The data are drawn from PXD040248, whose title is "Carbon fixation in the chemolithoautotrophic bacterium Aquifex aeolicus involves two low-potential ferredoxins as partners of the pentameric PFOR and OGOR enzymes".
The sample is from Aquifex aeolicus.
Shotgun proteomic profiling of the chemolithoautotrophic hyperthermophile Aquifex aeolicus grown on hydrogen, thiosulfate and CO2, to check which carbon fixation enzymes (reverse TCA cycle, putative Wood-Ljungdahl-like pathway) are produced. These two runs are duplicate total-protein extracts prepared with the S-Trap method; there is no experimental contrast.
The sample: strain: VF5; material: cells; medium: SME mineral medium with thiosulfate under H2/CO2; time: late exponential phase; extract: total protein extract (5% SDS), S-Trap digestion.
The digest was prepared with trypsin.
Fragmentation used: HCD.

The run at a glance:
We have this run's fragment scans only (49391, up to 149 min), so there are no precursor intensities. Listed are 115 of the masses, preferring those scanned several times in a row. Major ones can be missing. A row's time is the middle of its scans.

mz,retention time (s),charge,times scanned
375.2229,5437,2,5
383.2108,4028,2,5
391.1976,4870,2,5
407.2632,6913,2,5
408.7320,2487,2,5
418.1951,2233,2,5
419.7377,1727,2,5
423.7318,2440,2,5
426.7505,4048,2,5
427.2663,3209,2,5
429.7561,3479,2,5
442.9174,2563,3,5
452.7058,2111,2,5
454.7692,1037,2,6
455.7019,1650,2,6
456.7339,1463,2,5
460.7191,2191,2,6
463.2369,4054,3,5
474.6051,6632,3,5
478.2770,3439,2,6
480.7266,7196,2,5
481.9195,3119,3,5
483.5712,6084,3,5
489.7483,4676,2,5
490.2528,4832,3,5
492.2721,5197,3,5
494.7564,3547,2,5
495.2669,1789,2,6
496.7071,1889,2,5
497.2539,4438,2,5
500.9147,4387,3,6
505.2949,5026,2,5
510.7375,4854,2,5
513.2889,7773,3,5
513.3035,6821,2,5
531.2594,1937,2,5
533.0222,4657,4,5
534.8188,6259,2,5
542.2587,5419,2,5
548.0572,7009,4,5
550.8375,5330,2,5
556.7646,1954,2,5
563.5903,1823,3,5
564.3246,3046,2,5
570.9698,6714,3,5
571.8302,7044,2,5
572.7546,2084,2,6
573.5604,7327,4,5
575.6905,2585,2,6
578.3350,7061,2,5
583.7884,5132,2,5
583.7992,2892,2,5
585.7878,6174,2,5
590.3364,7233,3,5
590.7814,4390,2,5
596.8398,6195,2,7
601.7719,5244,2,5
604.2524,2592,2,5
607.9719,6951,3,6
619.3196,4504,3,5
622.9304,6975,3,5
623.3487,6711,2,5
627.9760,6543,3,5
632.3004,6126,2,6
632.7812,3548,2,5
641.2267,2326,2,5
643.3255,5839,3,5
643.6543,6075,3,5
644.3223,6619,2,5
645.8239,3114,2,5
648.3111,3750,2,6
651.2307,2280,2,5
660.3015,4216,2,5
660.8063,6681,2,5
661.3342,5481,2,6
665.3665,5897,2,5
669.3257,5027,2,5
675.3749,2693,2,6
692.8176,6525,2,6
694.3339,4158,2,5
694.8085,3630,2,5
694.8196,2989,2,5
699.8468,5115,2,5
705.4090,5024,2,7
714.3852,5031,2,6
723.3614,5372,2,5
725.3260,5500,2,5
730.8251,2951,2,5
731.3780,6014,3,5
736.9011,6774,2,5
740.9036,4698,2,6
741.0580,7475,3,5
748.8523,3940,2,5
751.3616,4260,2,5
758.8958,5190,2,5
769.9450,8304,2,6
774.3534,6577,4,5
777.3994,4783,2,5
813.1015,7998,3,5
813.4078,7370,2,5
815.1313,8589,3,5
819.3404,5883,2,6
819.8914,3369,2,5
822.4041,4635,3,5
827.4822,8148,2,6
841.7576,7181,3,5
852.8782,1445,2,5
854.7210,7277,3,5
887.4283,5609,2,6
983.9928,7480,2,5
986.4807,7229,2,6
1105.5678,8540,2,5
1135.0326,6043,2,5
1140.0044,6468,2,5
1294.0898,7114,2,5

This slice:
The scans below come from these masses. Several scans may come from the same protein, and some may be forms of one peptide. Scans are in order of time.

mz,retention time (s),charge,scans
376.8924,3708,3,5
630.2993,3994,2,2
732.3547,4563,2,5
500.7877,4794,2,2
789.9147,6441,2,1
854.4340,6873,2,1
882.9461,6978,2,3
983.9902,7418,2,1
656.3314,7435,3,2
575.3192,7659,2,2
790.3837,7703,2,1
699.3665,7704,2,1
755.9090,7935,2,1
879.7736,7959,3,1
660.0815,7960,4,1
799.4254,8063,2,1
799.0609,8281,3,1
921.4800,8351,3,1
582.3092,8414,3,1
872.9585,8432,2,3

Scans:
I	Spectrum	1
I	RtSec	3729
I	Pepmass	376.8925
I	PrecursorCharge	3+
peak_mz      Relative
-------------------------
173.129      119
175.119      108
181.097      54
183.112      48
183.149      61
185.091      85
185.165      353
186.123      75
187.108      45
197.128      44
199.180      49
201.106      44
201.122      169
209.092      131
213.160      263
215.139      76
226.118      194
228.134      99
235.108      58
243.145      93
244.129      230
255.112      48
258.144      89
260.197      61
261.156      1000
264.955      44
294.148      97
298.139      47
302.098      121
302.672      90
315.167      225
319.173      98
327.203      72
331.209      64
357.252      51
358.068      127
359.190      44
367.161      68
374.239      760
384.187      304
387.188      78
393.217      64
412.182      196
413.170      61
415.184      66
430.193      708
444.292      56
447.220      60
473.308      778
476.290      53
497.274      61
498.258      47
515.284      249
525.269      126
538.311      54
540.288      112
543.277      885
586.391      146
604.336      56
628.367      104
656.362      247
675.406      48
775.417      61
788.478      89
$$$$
Rank 1: KGEDILVINK 99%
Labelled peaks:
y2	261.156
b5	543.277
y4	473.308
y3	374.239
b4	430.193
internal LV-CO	185.165
internal LV	213.160
a5	515.284
b6	656.362
y2-NH3	244.129
b3	315.167
b4-H2O	412.182
y5	586.391
b5-H2O	525.269
internal GED	302.098
a6	628.367
internal IN	228.134
y2-H2O	243.145
b2	186.123
internal VIN	327.203
internal GEDI	415.184
b4-NH3	413.170
b3-NH3	298.139

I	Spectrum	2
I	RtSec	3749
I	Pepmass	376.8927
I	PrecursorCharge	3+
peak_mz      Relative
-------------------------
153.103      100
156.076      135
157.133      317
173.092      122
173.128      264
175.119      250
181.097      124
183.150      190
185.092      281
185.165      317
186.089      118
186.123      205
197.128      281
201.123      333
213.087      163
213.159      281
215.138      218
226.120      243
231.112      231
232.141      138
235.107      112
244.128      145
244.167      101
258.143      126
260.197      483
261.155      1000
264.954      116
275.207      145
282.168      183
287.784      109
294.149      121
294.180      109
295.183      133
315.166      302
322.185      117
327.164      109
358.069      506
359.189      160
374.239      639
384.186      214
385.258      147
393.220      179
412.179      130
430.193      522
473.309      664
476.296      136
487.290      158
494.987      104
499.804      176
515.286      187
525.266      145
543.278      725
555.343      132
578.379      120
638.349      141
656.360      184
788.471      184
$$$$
The same precursor as scan 1 and at about the same time. Recurring here: scan 1's b2, b3, b4, b5, b6, y2, y3 and y4.
Rank 1: KGEDILVINK 99%
Labelled peaks:
y2	261.155
b5	543.278
y4	473.309
y3	374.239
b4	430.193
b3	315.166
b2	186.123
b6	656.360
b5-H2O	525.266
y2-NH3	244.128
b6-H2O	638.349
b4-H2O	412.179

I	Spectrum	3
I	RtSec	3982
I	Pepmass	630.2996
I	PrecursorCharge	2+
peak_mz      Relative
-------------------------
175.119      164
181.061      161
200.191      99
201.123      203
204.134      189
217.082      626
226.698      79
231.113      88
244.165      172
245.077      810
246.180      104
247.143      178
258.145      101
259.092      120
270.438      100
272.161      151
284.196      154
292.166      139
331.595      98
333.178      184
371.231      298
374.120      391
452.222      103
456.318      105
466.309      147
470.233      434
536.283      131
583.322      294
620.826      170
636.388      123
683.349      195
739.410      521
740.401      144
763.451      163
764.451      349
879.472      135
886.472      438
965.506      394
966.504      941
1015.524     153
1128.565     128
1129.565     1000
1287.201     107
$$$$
Rank 1: DEEFGVIHEGK 99%
Labelled peaks:
b2	245.077
a2	217.082
y7	739.410
y8	886.472
y4	470.233
b3	374.120
y5	583.322
y2	204.134
y3	333.178
y9	1015.524
y5(2+)	292.166
y4-H2O	452.222

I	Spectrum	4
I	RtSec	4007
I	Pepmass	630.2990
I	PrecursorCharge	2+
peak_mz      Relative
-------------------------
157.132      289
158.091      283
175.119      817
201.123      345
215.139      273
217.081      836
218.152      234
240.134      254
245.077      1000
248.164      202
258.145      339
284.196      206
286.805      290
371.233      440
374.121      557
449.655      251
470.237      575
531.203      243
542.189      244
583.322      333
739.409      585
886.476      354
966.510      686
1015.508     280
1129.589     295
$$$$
The same precursor as scan 3 and at about the same time. Shared peaks include scan 3's b2, b3, y4, y5, y7, y8 and y9.
Rank 1: DEEFGVIHEGK 99%
Labelled peaks:
b2	245.077
a2	217.081
y7	739.409
y4	470.237
b3	374.121
y8	886.476
y5	583.322
y9	1015.508

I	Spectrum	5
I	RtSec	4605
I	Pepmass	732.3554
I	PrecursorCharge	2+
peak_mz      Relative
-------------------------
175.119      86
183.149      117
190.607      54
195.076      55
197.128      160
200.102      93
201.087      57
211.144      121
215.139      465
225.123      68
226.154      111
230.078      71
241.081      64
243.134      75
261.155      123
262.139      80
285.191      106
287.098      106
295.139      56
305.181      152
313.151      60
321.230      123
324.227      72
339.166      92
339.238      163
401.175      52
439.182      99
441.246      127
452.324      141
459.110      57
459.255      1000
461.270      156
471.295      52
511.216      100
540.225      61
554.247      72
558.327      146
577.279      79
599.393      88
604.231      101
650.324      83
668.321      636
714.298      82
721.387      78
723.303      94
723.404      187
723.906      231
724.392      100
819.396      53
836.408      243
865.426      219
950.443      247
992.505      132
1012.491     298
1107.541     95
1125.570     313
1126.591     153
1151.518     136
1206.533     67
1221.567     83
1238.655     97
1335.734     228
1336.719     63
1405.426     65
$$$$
Rank 1: EINDGVDYVPTNK 99%
Labelled peaks:
y4	459.255
a2	215.139
y7	836.408
y5	558.327
y9	992.505
y4-H2O	441.246
y2	261.155
internal NDG	287.098
b5-H2O	511.216
y10	1107.541
b3-H2O	339.166
y11	1221.567
y6	721.387
b2	243.134
b2-H2O	225.123
internal PTN	313.151
internal PTN-H2O	295.139
y7-NH3	819.396
Further peaks fit a co-eluting peptide: KPILFSTTDGVGTK (2+, m/z 732.41): b2 226.154, y3 305.181, b3 339.238, b4 452.324, y5 461.270, b5 599.393, y9 865.426, y10 1012.491, y11 1125.570, y12 1238.655

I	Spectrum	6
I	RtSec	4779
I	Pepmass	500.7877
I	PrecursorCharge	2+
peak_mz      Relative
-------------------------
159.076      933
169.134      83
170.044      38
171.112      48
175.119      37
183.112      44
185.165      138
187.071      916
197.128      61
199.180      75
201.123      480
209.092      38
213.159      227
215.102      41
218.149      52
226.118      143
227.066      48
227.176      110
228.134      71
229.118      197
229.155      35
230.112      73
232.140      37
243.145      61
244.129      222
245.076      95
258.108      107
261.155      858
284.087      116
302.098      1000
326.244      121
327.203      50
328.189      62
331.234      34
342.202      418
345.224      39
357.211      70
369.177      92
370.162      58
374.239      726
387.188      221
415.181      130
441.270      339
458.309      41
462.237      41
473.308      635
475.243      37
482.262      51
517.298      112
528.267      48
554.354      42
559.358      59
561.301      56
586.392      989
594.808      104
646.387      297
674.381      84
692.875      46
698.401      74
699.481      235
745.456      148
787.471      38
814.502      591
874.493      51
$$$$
Against scan 1, the neutral mass is about 128.09 Da lighter. Shared peaks include that scan's y2, y3, y4 and y5. Shifted by that mass: that scan's b3 to 187.071 (b2 here), b4 to 302.098 (b3 here), b5 to 415.181 (b4 here), b6 to 528.267 (b5 here).
Rank 1: GEDILVINK 99%
Labelled peaks:
b3	302.098
y5	586.392
a2	159.076
b2	187.071
y2	261.155
y3	374.239
y4	473.308
y7	814.502
internal DI-CO	201.123
internal DIL	342.202
internal DILV	441.270
y6	699.481
internal LV	213.159
y2-NH3	244.129
a4	387.188
internal DI	229.118
internal LV-CO	185.165
b4	415.181
internal ILV	326.244
b3-H2O	284.087
internal IL	227.176
internal ED	245.076
internal IL-CO	199.180
internal IN	228.134
y3-NH3	357.211
y2-H2O	243.145
internal VIN	327.203
b5	528.267
internal ED-H2O	227.066

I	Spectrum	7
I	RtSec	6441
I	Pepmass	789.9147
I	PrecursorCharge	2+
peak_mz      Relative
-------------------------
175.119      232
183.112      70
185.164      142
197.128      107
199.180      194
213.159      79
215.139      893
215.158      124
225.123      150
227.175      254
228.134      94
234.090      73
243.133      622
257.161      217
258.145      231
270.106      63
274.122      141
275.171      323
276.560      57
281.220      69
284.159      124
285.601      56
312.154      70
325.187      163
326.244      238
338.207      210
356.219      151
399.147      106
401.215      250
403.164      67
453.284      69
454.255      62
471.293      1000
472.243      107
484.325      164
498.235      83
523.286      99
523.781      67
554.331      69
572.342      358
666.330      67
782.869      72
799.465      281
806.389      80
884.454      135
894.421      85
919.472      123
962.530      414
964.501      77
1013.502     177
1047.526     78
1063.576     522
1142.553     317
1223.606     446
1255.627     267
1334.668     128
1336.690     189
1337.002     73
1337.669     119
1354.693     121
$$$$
Rank 1: EILC(cam)TYNLTPVQK 99%
Labelled peaks:
y4	471.293
a2	215.139
b2	243.133
y9	1063.576
y10	1223.606
y8	962.530
y5	572.342
y2	275.171
y7	799.465
internal IL	227.175
y2-NH3	258.145
y2-H2O	257.161
b3-H2O	338.207
internal IL-CO	199.180
y11	1336.690
internal PVQ	325.187
b3	356.219
b2-H2O	225.123
internal LC(cam)	274.122
internal PV	197.128
y9-H2O(2+)	523.286
internal NL	228.134
b4-H2O	498.235
y5-H2O	554.331
y4-H2O	453.284
y9-NH3(2+)	523.781

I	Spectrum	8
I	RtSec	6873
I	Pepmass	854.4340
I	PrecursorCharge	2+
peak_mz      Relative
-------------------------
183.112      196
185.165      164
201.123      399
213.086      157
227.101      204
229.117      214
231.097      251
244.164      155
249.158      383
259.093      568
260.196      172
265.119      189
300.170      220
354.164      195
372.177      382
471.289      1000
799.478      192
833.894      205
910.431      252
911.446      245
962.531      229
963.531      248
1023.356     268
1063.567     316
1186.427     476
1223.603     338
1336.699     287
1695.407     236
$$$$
Compared with scan 7, this peptide measures about 129.04 Da heavier. The peaks in common include that scan's y4, y7, y8, y9, y10 and y11. Moved by the same mass: scan 7's b2 to 372.177 (b3 here).
Rank 1: EEILC(cam)TYNLTPVQK 99%
Labelled peaks:
y4	471.289
b2	259.093
b3	372.177
y10	1223.603
y9	1063.567
y11	1336.699
a2	231.097
y8 13C	963.531
y8	962.531
b3-H2O	354.164
y7	799.478
internal TY	265.119

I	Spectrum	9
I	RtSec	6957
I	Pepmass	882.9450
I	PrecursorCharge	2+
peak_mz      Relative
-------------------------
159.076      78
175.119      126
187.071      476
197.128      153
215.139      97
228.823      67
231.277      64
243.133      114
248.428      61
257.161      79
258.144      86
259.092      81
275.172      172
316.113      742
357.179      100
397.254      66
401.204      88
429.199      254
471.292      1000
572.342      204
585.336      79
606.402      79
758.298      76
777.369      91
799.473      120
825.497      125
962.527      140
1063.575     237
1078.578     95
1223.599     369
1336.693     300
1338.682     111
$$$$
Relative to scan 8, this peptide measures about 57.02 Da heavier. Shared peaks include that scan's y4, y7, y8, y9, y10 and y11. Shifted by that mass: that scan's b2 to 316.113 (b3 here), b3 to 429.199 (b4 here).
Rank 1: GEEILC(cam)TYNLTPVQK 99%
Labelled peaks:
y4	471.292
b3	316.113
b2	187.071
y10	1223.599
y11	1336.693
b4	429.199
y9	1063.575
y5	572.342
y2	275.172
internal PV	197.128
y8	962.527
y7	799.473
internal EI	243.133
internal LT	215.139
a4	401.204
y2-NH3	258.144
internal EE	259.092
y2-H2O	257.161
a2	159.076

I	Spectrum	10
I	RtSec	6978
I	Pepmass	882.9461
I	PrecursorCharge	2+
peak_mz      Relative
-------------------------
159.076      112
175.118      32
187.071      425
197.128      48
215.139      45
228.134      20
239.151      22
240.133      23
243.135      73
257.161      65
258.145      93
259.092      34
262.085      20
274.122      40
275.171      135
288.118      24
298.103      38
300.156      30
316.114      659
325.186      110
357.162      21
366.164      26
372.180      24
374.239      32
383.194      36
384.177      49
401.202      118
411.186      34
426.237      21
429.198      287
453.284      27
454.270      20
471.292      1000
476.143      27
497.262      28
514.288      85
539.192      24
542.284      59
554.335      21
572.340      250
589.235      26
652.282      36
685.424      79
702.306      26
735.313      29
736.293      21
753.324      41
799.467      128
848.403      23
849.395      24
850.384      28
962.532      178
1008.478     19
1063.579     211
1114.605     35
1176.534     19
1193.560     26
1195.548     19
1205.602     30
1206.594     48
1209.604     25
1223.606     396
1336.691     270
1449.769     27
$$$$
Same precursor as scan 9 and at about the same time. Recurring here: that scan's y2, y4, y5, y7, y8, y9, y10 and y11.
Rank 1: GEEILC(cam)TYNLTPVQK 99%
Labelled peaks:
y4	471.292
b3	316.114
b2	187.071
y10	1223.606
b4	429.198
y11	1336.691
y5	572.340
y9	1063.579
y8	962.532
y2	275.171
y7	799.467
a4	401.202
a2	159.076
internal PVQ	325.186
y2-NH3	258.145
a5	514.288
y6	685.424
internal EI	243.135
y2-H2O	257.161
b5	542.284
internal PV	197.128
internal LT	215.139
internal LC(cam)	274.122
b3-H2O	298.103
b4-H2O	411.186
internal EE	259.092
y3	374.239
y10-H2O	1205.602
y12	1449.769
y4-H2O	453.284
b10	1193.560
b6	702.306
a3	288.118
internal C(cam)TYN	539.192
internal NLTP	426.237
y4-NH3	454.270
internal NL	228.134
internal C(cam)T	262.085
b10-NH3	1176.534

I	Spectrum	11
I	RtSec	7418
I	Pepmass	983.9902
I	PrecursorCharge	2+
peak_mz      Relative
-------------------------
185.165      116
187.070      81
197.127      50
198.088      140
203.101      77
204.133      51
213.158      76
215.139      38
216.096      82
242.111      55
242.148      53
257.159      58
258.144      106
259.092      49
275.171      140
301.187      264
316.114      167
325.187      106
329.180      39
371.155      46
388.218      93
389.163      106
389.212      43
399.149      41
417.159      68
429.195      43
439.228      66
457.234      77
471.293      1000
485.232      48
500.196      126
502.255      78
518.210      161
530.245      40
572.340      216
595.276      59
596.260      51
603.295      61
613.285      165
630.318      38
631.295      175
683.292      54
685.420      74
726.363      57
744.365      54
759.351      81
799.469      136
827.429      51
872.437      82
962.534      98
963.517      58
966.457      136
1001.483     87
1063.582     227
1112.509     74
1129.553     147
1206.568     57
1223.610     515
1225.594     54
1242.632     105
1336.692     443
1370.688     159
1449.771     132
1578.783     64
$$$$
Compared with scan 10, this peptide measures about 202.09 Da heavier. Shared peaks include that scan's y5, y6, y7, y8, y9, y10, y11 and y12. Shifted by that mass: that scan's b2 to 389.163 (b4 here), b3 to 518.210 (b5 here), b4 to 631.295 (b6 here), b5 to 744.365 (b7 here).
Rank 1: TTGEEILC(cam)TYNLTPVQK 99%
Labelled peaks:
y4	471.293
y10	1223.610
y11	1336.692
y9	1063.582
y5	572.340
b6	631.295
internal GEE	316.114
b6-H2O	613.285
b5	518.210
y2	275.171
y7	799.469
y12	1449.771
b5-H2O	500.196
b4	389.163
y2-NH3	258.144
internal PVQ	325.187
y8	962.534
internal GE	187.070
b2	203.101
y6	685.420
internal TGEE	417.159
y10-H2O(2+)	603.295
y2-H2O	257.159
y10-NH3	1206.568
b7-H2O	726.363
b3-H2O	242.111
b7	744.365
internal PV	197.127
internal EE	259.092
b4-H2O	371.155
internal GEEI	429.195
internal NLT	329.180
internal LT	215.139

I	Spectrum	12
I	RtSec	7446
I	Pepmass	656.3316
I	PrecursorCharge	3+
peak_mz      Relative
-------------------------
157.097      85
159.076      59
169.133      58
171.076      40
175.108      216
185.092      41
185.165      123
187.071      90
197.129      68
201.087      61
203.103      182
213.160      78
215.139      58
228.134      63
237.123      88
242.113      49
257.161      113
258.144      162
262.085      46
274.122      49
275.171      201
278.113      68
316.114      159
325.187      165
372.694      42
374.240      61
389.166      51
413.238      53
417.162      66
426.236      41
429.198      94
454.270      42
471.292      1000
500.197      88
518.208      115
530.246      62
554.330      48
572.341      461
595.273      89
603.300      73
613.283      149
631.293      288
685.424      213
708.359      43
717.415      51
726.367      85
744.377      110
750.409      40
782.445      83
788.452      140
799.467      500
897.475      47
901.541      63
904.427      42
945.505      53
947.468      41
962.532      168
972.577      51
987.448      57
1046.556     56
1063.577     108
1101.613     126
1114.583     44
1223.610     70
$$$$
Same neutral mass as scan 11, in a different charge state and at about the same time. Shared peaks include that scan's y2, y4, y5, y6, y7, y8, y9 and y10.
Rank 1: TTGEEILC(cam)TYNLTPVQK 99%
Labelled peaks:
y4	471.292
y7	799.467
y5	572.341
b6	631.293
a2	175.108
y6	685.424
y2	275.171
b2	203.103
y8	962.532
internal PVQ	325.187
y2-NH3	258.144
internal GEE	316.114
b6-H2O	613.283
b5	518.208
y2-H2O	257.161
b7	744.377
y9	1063.577
internal GEEI	429.198
internal GE	187.071
b5-H2O	500.197
b7-H2O	726.367
y7-NH3	782.445
y10-H2O(2+)	603.300
y10	1223.610
internal YN	278.113
internal PV	197.129
internal TGEE	417.162
internal NL	228.134
y3	374.240
internal TG	159.076
internal LT	215.139
internal PV-CO	169.133
b9-H2O	987.448
y9-NH3	1046.556
y8-NH3	945.505
b4	389.166
b3-H2O	242.113
internal LC(cam)	274.122
y5-H2O	554.330
internal C(cam)T	262.085
y4-NH3	454.270
internal NLTP	426.236
b2-H2O	185.092

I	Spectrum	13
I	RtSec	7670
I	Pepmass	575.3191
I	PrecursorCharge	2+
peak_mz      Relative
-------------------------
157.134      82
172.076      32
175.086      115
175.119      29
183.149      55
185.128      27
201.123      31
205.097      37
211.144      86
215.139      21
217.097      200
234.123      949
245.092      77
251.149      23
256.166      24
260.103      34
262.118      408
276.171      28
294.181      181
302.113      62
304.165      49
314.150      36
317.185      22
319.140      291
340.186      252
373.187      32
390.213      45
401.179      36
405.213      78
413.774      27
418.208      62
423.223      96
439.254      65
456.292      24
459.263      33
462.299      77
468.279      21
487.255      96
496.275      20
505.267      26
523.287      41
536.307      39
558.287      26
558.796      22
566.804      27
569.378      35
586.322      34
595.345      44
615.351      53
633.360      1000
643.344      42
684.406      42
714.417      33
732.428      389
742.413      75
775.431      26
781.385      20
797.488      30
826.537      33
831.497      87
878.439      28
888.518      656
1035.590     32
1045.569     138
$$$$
Rank 1: NFGVVPLEFK 99%
Labelled peaks:
y5	633.360
a2	234.123
y8	888.518
b2	262.118
y6	732.428
b3	319.140
internal PLE	340.186
y2	294.181
y3	423.223
internal PLEF	487.255
y7	831.497
internal PL	211.144
y3-H2O	405.213
b2-NH3	245.092
internal VPLE	439.254
b4	418.208
b3-NH3	302.113
internal PL-CO	183.149
y5-H2O	615.351
internal FGV	304.165
a4	390.213
y4	536.307
internal FG	205.097
b4-NH3	401.179
y6-H2O	714.417
y9	1035.590
y2-H2O	276.171
precursor-NH3(2+)	566.804
internal GVV	256.166
y5(2+)	317.185

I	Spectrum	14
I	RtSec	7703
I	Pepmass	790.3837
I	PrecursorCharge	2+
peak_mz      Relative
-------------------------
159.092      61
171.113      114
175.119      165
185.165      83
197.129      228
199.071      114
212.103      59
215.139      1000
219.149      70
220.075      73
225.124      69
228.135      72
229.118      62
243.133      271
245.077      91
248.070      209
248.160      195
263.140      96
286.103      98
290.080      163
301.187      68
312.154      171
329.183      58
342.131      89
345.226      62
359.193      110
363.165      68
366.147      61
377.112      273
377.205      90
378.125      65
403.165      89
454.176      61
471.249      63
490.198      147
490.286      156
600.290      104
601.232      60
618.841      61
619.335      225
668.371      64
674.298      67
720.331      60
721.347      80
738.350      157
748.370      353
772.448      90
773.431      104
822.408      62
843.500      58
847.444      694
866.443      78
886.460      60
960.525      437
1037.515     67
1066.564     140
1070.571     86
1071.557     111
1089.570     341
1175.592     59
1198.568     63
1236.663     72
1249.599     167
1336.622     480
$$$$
Rank 1: EISC(cam)EIVEELETK selected as M+1 99%
Labelled peaks:
a2	215.139
y7	847.444
y11	1336.622
y8	960.525
y6	748.370
y9	1089.570
internal SC(cam)E	377.112
b2	243.133
y5	619.335
internal SC(cam)	248.070
y2	248.160
b3-H2O	312.154
y10	1249.599
internal C(cam)E	290.080
y4	490.286
b4	490.198
y9-H2O	1071.557
y3-H2O	359.193
y3	377.205
internal C(cam)EI	403.165
internal SC(cam)-CO	220.075
b2-H2O	225.124
internal EIVE	471.249
internal VE	229.118
b5-H2O	601.232

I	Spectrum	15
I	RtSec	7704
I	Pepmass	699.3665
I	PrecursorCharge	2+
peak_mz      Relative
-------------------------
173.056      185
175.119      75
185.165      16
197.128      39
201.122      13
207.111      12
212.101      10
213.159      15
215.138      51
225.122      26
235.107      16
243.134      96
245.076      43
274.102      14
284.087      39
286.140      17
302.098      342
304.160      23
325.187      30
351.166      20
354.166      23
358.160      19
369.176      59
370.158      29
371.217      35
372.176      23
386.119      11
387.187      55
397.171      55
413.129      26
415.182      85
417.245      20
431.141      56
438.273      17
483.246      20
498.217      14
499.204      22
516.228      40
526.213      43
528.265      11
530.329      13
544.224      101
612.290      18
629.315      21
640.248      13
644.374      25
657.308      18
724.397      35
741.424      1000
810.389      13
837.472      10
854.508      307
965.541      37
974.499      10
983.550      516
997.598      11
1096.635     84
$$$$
Rank 1: GDEIEIPNLIER 99%
Labelled peaks:
y6	741.424
y8	983.550
b3	302.098
y7	854.508
b2	173.056
b5	544.224
internal EI	243.134
b4	415.182
y9	1096.635
y1	175.119
a4	387.187
b4-H2O	397.171
internal EI-CO	215.138
b5-H2O	526.213
internal DE	245.076
a5	516.228
b3-H2O	284.087
y8-H2O	965.541
y6-NH3	724.397
y6(2+)	371.217
internal IPN	325.187
internal EI-H2O	225.122
y5	644.374
internal EIE	372.176
y2	304.160
internal EIE-H2O	354.166
a6	629.315
y3	417.245
internal DEI	358.160
b6	657.308
internal IPNL	438.273
a3	274.102
y4	530.329
internal PN	212.101

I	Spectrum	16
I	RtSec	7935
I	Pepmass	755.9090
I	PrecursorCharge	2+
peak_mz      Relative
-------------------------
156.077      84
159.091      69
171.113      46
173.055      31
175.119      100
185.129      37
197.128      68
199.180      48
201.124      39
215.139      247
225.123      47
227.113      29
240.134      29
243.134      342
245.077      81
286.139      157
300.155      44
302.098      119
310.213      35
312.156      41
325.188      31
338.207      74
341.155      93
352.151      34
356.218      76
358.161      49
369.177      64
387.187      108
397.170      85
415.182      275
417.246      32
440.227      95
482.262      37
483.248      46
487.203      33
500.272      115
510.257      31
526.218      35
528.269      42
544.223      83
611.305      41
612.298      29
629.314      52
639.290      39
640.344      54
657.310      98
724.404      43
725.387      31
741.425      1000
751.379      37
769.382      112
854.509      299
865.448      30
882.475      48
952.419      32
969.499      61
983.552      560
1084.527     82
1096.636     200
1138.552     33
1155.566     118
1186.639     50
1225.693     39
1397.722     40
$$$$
Compared with scan 15, this peptide measures about 113.09 Da heavier. Shared peaks include that scan's y1, y3, y6, y7, y8 and y9. Shifted by that mass: that scan's b2 to 286.139 (b3 here), b3 to 415.182 (b4 here), b4 to 528.269 (b5 here), b5 to 657.310 (b6 here).
Rank 1: LGDEIEIPNLIER 99%
Labelled peaks:
y6	741.425
y8	983.552
internal EI	243.134
y7	854.509
b4	415.182
internal EI-CO	215.139
y9	1096.636
b3	286.139
internal GDE	302.098
a5	500.272
a4	387.187
y1	175.119
b6	657.310
b4-H2O	397.170
internal DE	245.077
internal IEI	356.218
internal IEI-H2O	338.207
a6	629.314
internal DEI	358.161
internal EI-H2O	225.123
b2	171.113
y6-NH3	724.404
b5	528.269
y12	1397.722
internal DEIE	487.203
y3	417.246
internal IPN	325.188
internal GD	173.055
b5-H2O	510.257

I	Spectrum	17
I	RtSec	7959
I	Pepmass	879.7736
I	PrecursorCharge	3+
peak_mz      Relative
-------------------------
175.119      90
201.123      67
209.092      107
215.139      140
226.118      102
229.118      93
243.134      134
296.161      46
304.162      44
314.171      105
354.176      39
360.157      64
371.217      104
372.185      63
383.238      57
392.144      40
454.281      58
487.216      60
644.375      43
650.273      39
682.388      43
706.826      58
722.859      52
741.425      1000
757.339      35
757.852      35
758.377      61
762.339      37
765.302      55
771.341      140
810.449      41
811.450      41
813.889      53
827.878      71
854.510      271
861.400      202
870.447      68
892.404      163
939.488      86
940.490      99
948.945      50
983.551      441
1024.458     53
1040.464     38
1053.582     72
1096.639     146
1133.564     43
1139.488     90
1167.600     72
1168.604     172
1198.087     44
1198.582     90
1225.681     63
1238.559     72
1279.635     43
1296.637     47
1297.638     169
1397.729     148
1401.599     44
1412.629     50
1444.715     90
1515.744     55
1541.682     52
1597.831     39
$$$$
Against scan 16, this peptide measures about 1126.50 Da heavier. The peaks in common include scan 16's y1, y6, y7, y8, y9 and y12. Shifted by that mass: scan 16's b3 to 1412.629 (b12 here), b4 to 1541.682 (b13 here).
Rank 1: NKEDYDKFSLGDEIEIPNLIER 99%
Labelled peaks:
y6	741.425
y8	983.551
y7	854.510
b15(2+)	892.404
y12	1397.729
y9	1096.639
internal EI-CO	215.139
b13(2+)	771.341
internal EI	243.134
y5-NH3(2+)	314.171
y6(2+)	371.217
b2-NH3	226.118
y20(2+) 13C	1198.582
y1	175.119
b14(2+)	827.878
internal SL	201.123
b3	372.185
y10	1225.681
b4	487.216
b12(2+)	706.826
b6	765.302
b13	1541.682
b12	1412.629
b16(2+)	948.945
y2	304.162
y20(2+)	1198.087
y5	644.375
y19(2+)	1133.564
y14	1597.831
b3-H2O	354.176
b5	650.273
b8	1040.464
b13-H2O(2+)	762.339

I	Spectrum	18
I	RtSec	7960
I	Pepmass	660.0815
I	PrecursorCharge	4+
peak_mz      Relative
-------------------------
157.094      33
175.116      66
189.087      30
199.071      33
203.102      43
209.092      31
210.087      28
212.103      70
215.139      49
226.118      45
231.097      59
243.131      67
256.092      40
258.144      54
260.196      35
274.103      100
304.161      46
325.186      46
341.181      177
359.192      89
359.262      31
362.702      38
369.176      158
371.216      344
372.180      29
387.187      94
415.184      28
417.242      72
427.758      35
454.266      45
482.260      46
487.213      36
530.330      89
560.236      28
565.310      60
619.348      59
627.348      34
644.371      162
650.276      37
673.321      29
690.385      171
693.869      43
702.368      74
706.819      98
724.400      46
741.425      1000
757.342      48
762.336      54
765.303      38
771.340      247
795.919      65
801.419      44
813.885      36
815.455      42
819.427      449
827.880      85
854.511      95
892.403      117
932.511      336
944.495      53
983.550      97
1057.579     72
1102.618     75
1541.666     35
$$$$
The same neutral mass as scan 17, at another charge and at about the same time. The peaks in common include scan 17's b15(2+), y1, y2, y5, y6, y6(2+), y7 and y8.
Rank 1: NKEDYDKFSLGDEIEIPNLIER 99%
Labelled peaks:
y6	741.425
y6(2+)	371.216
b13(2+)	771.340
y5	644.371
b15(2+)	892.403
b12(2+)	706.819
y8	983.550
y7	854.511
y4	530.330
b14(2+)	827.880
y3	417.242
internal PN	212.103
internal EI	243.131
y1	175.116
b13-H2O(2+)	762.336
internal EI-CO	215.139
y2	304.161
y6-NH3	724.400
internal IPN	325.186
b2-NH3	226.118
b6	765.303
y6-NH3(2+)	362.702
b5	650.276
b4	487.213
y7(2+)	427.758
b13	1541.666
y5-NH3	627.348
internal LGDE	415.184
Further peaks fit a co-eluting peptide: GVTEGFTEVLEIHGLGYR (3+, m/z 659.67): b3 258.144, b4 387.187, y5 565.310, y6 702.368, y7 815.455, y8 944.495, y9 1057.579

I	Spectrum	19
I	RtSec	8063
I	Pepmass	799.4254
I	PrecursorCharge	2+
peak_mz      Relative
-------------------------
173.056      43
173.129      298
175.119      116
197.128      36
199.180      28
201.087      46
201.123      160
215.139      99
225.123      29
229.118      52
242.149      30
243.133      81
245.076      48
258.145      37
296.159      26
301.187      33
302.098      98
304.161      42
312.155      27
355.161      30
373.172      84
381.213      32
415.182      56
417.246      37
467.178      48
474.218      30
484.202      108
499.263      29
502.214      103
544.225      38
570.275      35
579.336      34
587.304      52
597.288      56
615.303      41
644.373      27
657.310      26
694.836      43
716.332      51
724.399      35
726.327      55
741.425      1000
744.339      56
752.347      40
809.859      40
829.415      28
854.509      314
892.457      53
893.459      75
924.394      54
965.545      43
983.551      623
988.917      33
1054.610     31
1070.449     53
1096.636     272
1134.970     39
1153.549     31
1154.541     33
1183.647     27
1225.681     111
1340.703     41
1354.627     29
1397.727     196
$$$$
Relative to scan 16, the neutral mass is about 87.03 Da heavier. Shared peaks include scan 16's y1, y3, y6, y7, y8, y9 and y12. Shifted by that mass: scan 16's b2 to 258.145 (b3 here), b3 to 373.172 (b4 here), b4 to 502.214 (b5 here), b5 to 615.303 (b6 here), b6 to 744.339 (b7 here).
Rank 1: SLGDEIEIPNLIER 99%
Labelled peaks:
y6	741.425
y8	983.551
y7	854.509
a2	173.129
y9	1096.636
y12	1397.727
b2	201.123
y1	175.119
y10	1225.681
b5-H2O	484.202
b5	502.214
internal EI-CO	215.139
internal GDE	302.098
b4	373.172
internal EI	243.133
b6-H2O	597.288
internal LGDE	415.182
b7	744.339
b7-H2O	726.327
a6	587.304
internal DE	245.076
internal GD	173.056
y8-H2O	965.545
y2	304.161
y11	1340.703
b6	615.303
y3	417.246
b3	258.145
y6-NH3	724.399
a5	474.218
b4-H2O	355.161
internal EI-H2O	225.123
y5	644.373

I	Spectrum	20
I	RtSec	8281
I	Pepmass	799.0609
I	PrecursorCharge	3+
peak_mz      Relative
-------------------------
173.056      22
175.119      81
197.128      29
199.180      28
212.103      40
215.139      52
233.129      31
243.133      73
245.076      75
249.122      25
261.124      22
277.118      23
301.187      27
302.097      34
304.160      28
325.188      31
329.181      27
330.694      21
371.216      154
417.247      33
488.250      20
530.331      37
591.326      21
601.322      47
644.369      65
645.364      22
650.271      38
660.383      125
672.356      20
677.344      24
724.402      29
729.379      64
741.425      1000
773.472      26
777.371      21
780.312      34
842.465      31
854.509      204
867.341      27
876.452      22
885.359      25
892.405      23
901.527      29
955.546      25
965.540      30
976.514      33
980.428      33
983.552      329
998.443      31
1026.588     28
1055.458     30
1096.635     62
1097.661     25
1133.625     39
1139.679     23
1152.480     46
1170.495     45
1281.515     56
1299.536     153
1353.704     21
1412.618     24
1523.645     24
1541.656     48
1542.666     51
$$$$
Compared with scan 18, this peptide measures about 242.14 Da lighter. Shared peaks include scan 18's y2, y3, y4, y5, y6, y6(2+), y7 and y8. Shifted by that mass, divided by the ion's charge: that scan's b4 to 245.076 (b2 here), b13 to 1299.536 (b11 here), b13(2+) to 650.271 (b11(2+) here).
Rank 1: EDYDKFSLGDEIEIPNLIER 99%
Labelled peaks:
y6	741.425
y8	983.552
y7	854.509
y6(2+)	371.216
b11	1299.536
y1	175.119
b2	245.076
internal EI	243.133
y5	644.369
y9	1096.635
b11-H2O	1281.515
internal EI-CO	215.139
b13 13C	1542.666
b13	1541.656
b10-H2O	1152.480
b10	1170.495
internal PN	212.103
b11(2+)	650.271
y4	530.331
b6-H2O	780.312
internal GDE	302.097
b8-H2O	980.428
y3	417.247
b8	998.443
internal IPN	325.188
y8-H2O	965.540
b9	1055.458
y6-NH3	724.402
y2	304.160
b7-H2O	867.341
b7	885.359
b13-H2O	1523.645
b12	1412.618
internal GD	173.056

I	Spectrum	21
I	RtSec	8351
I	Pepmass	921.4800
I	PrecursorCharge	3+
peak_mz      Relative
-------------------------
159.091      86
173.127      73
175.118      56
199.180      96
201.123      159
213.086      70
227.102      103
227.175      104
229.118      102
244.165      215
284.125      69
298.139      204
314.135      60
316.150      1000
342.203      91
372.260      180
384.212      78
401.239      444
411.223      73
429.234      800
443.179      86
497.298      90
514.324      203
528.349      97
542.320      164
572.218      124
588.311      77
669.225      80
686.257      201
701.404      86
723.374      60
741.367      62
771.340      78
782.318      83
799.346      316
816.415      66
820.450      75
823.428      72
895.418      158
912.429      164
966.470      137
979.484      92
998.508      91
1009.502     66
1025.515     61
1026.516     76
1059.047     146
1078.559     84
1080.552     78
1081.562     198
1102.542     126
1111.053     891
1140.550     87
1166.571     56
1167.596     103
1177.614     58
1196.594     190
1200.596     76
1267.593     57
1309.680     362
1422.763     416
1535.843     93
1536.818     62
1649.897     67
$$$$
Rank 1: LSDLIPESEENIILDNFYEGVKPK 99%
Labelled peaks:
b3	316.150
y19(2+)	1111.053
b4	429.234
a4	401.239
y12	1422.763
y11	1309.680
y2	244.165
b3-H2O	298.139
a5	514.324
internal PESEEN	686.257
y9	1081.562
y10	1196.594
y3	372.260
b5	542.320
b2	201.123
b9-H2O	966.470
y19-NH3(2+)	1102.542
internal PESEE	572.218
internal LI	227.175
y20(2+)	1167.596
internal PE	227.102
internal DL	229.118
y5	528.349
internal LI-CO	199.180
y13	1535.843
internal DLI	342.203
internal PESE	443.179
y7	820.450
a2	173.127
b4-H2O	411.223
y14	1649.897
internal PES	314.135

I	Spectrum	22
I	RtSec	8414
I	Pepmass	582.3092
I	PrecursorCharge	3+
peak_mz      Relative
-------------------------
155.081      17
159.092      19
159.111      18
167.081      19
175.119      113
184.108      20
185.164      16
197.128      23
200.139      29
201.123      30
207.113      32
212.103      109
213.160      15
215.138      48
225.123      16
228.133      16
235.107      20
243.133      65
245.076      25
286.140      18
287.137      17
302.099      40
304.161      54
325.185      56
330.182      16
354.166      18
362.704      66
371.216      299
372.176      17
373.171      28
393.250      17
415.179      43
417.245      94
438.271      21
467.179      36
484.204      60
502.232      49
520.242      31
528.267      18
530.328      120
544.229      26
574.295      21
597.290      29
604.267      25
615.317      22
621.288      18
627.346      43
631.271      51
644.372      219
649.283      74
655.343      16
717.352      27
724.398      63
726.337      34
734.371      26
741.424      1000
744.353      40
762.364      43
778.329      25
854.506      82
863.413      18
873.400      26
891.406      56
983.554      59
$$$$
Against scan 19, this peptide measures about 147.07 Da heavier. Shared peaks include that scan's y1, y2, y3, y5, y6, y7 and y8. Shifted by that mass: scan 19's b4 to 520.242 (b5 here), b5 to 649.283 (b6 here), b6 to 762.364 (b7 here), b7 to 891.406 (b8 here).
Rank 1: FSLGDEIEIPNLIER 99%
Labelled peaks:
y6	741.424
y6(2+)	371.216
y5	644.372
y4	530.328
y1	175.119
internal PN	212.103
y3	417.245
y7	854.506
b6	649.283
y6-NH3(2+)	362.704
internal EI	243.133
y6-NH3	724.398
y8	983.554
b8	891.406
internal IPN	325.185
y2	304.161
b6-H2O	631.271
b5-H2O	502.232
internal EI-CO	215.138
y5-NH3	627.346
b7	762.364
internal LGDE	415.179
internal GDE	302.099
b7-H2O	744.353
a2	207.113
b5	520.242
internal SL	201.123
internal NL-CO	200.139
internal SLGD	373.171
a7	734.371
b8-H2O	873.400
internal DE	245.076
internal IPNL	438.271
b2	235.107
internal PN-CO	184.108
a8	863.413
internal LGD	286.140
internal EIE-H2O	354.166
a6	621.288
internal EIE	372.176
y2-NH3	287.137
internal EI-H2O	225.123
b3-H2O	330.182
internal NL	228.133

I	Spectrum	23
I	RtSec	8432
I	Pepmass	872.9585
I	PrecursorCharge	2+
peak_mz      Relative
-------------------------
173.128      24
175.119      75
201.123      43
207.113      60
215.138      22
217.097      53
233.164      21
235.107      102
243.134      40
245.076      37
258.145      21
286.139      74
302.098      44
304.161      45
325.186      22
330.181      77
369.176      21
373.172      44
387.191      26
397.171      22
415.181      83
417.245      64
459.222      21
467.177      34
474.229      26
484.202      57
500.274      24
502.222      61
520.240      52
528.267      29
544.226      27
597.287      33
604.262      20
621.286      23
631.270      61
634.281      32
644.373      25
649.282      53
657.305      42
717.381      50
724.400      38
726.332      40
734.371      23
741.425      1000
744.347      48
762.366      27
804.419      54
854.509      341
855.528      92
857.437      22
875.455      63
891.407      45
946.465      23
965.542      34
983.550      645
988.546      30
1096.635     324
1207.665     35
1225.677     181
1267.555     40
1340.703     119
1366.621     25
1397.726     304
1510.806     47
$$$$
The same neutral mass as scan 22, in a different charge state and at about the same time. Shared peaks include that scan's b8, y1, y2, y3, y5, y6, y7 and y8.
Rank 1: FSLGDEIEIPNLIER 99%
Labelled peaks:
y6	741.425
y8	983.550
y7	854.509
y9	1096.635
y12	1397.726
y10	1225.677
y11	1340.703
b2	235.107
internal LGDE	415.181
b3-H2O	330.181
y1	175.119
internal LGD	286.139
y3	417.245
b6-H2O	631.270
a2	207.113
b2-H2O	217.097
b6	649.282
b5	520.240
y13	1510.806
b8	891.407
y2	304.161
internal GDE	302.098
internal SLGD	373.172
internal SL	201.123
internal EI	243.134
y6-NH3	724.400
internal DE	245.076
y10-H2O	1207.665
y8-H2O	965.542
b7	762.366
y5	644.373
internal SL-CO	173.128
a7	734.371
a6	621.286
internal IPN	325.186
internal EI-CO	215.138
internal SLG	258.145
Further peaks fit a co-eluting peptide: GLVEHFGDPEGEVLFIASGTAAAQAK (3+, m/z 872.11): y9 804.419, y10 875.455, y11 988.546, b12 1267.555, b13 1366.621

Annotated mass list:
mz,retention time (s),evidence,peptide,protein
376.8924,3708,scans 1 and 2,KGEDILVINK,aco
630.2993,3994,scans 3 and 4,DEEFGVIHEGK,rsmE
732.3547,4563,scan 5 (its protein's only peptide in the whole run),EINDGVDYVPTNK,cstA (rests on one peptide)
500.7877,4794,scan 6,GEDILVINK,aco
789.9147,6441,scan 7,EILC(cam)TYNLTPVQK,aco
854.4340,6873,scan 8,EEILC(cam)TYNLTPVQK,aco
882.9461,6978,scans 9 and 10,GEEILC(cam)TYNLTPVQK,aco
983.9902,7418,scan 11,TTGEEILC(cam)TYNLTPVQK,aco
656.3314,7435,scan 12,TTGEEILC(cam)TYNLTPVQK,aco
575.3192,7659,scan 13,NFGVVPLEFK,aco
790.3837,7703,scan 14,EISC(cam)EIVEELETK selected as M+1,rsmE
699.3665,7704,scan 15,GDEIEIPNLIER,aco
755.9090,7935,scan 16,LGDEIEIPNLIER,aco
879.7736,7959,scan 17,NKEDYDKFSLGDEIEIPNLIER,aco
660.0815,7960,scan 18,NKEDYDKFSLGDEIEIPNLIER,aco
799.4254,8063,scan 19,SLGDEIEIPNLIER,aco
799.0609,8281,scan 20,EDYDKFSLGDEIEIPNLIER,aco
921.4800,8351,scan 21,LSDLIPESEENIILDNFYEGVKPK,rsmE
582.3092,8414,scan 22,FSLGDEIEIPNLIER,aco
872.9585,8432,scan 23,FSLGDEIEIPNLIER,aco

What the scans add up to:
- Scans 1, 2, 6, 7, 8, 9, 10, 11, 12, 13, 15, 16, 17, 18, 19, 20, 22 and 23: 13 peptides of Aconitate hydratase A (aco, O67656). These scans cover residues 577-608 and 611-637 of its 659 residues.
- Scans 3, 4, 14 and 21: 3 peptides of Ribosomal RNA small subunit methyltransferase E (rsmE, O66552). These scans cover residues 32-42, 55-67 and 148-171 of its 229 residues.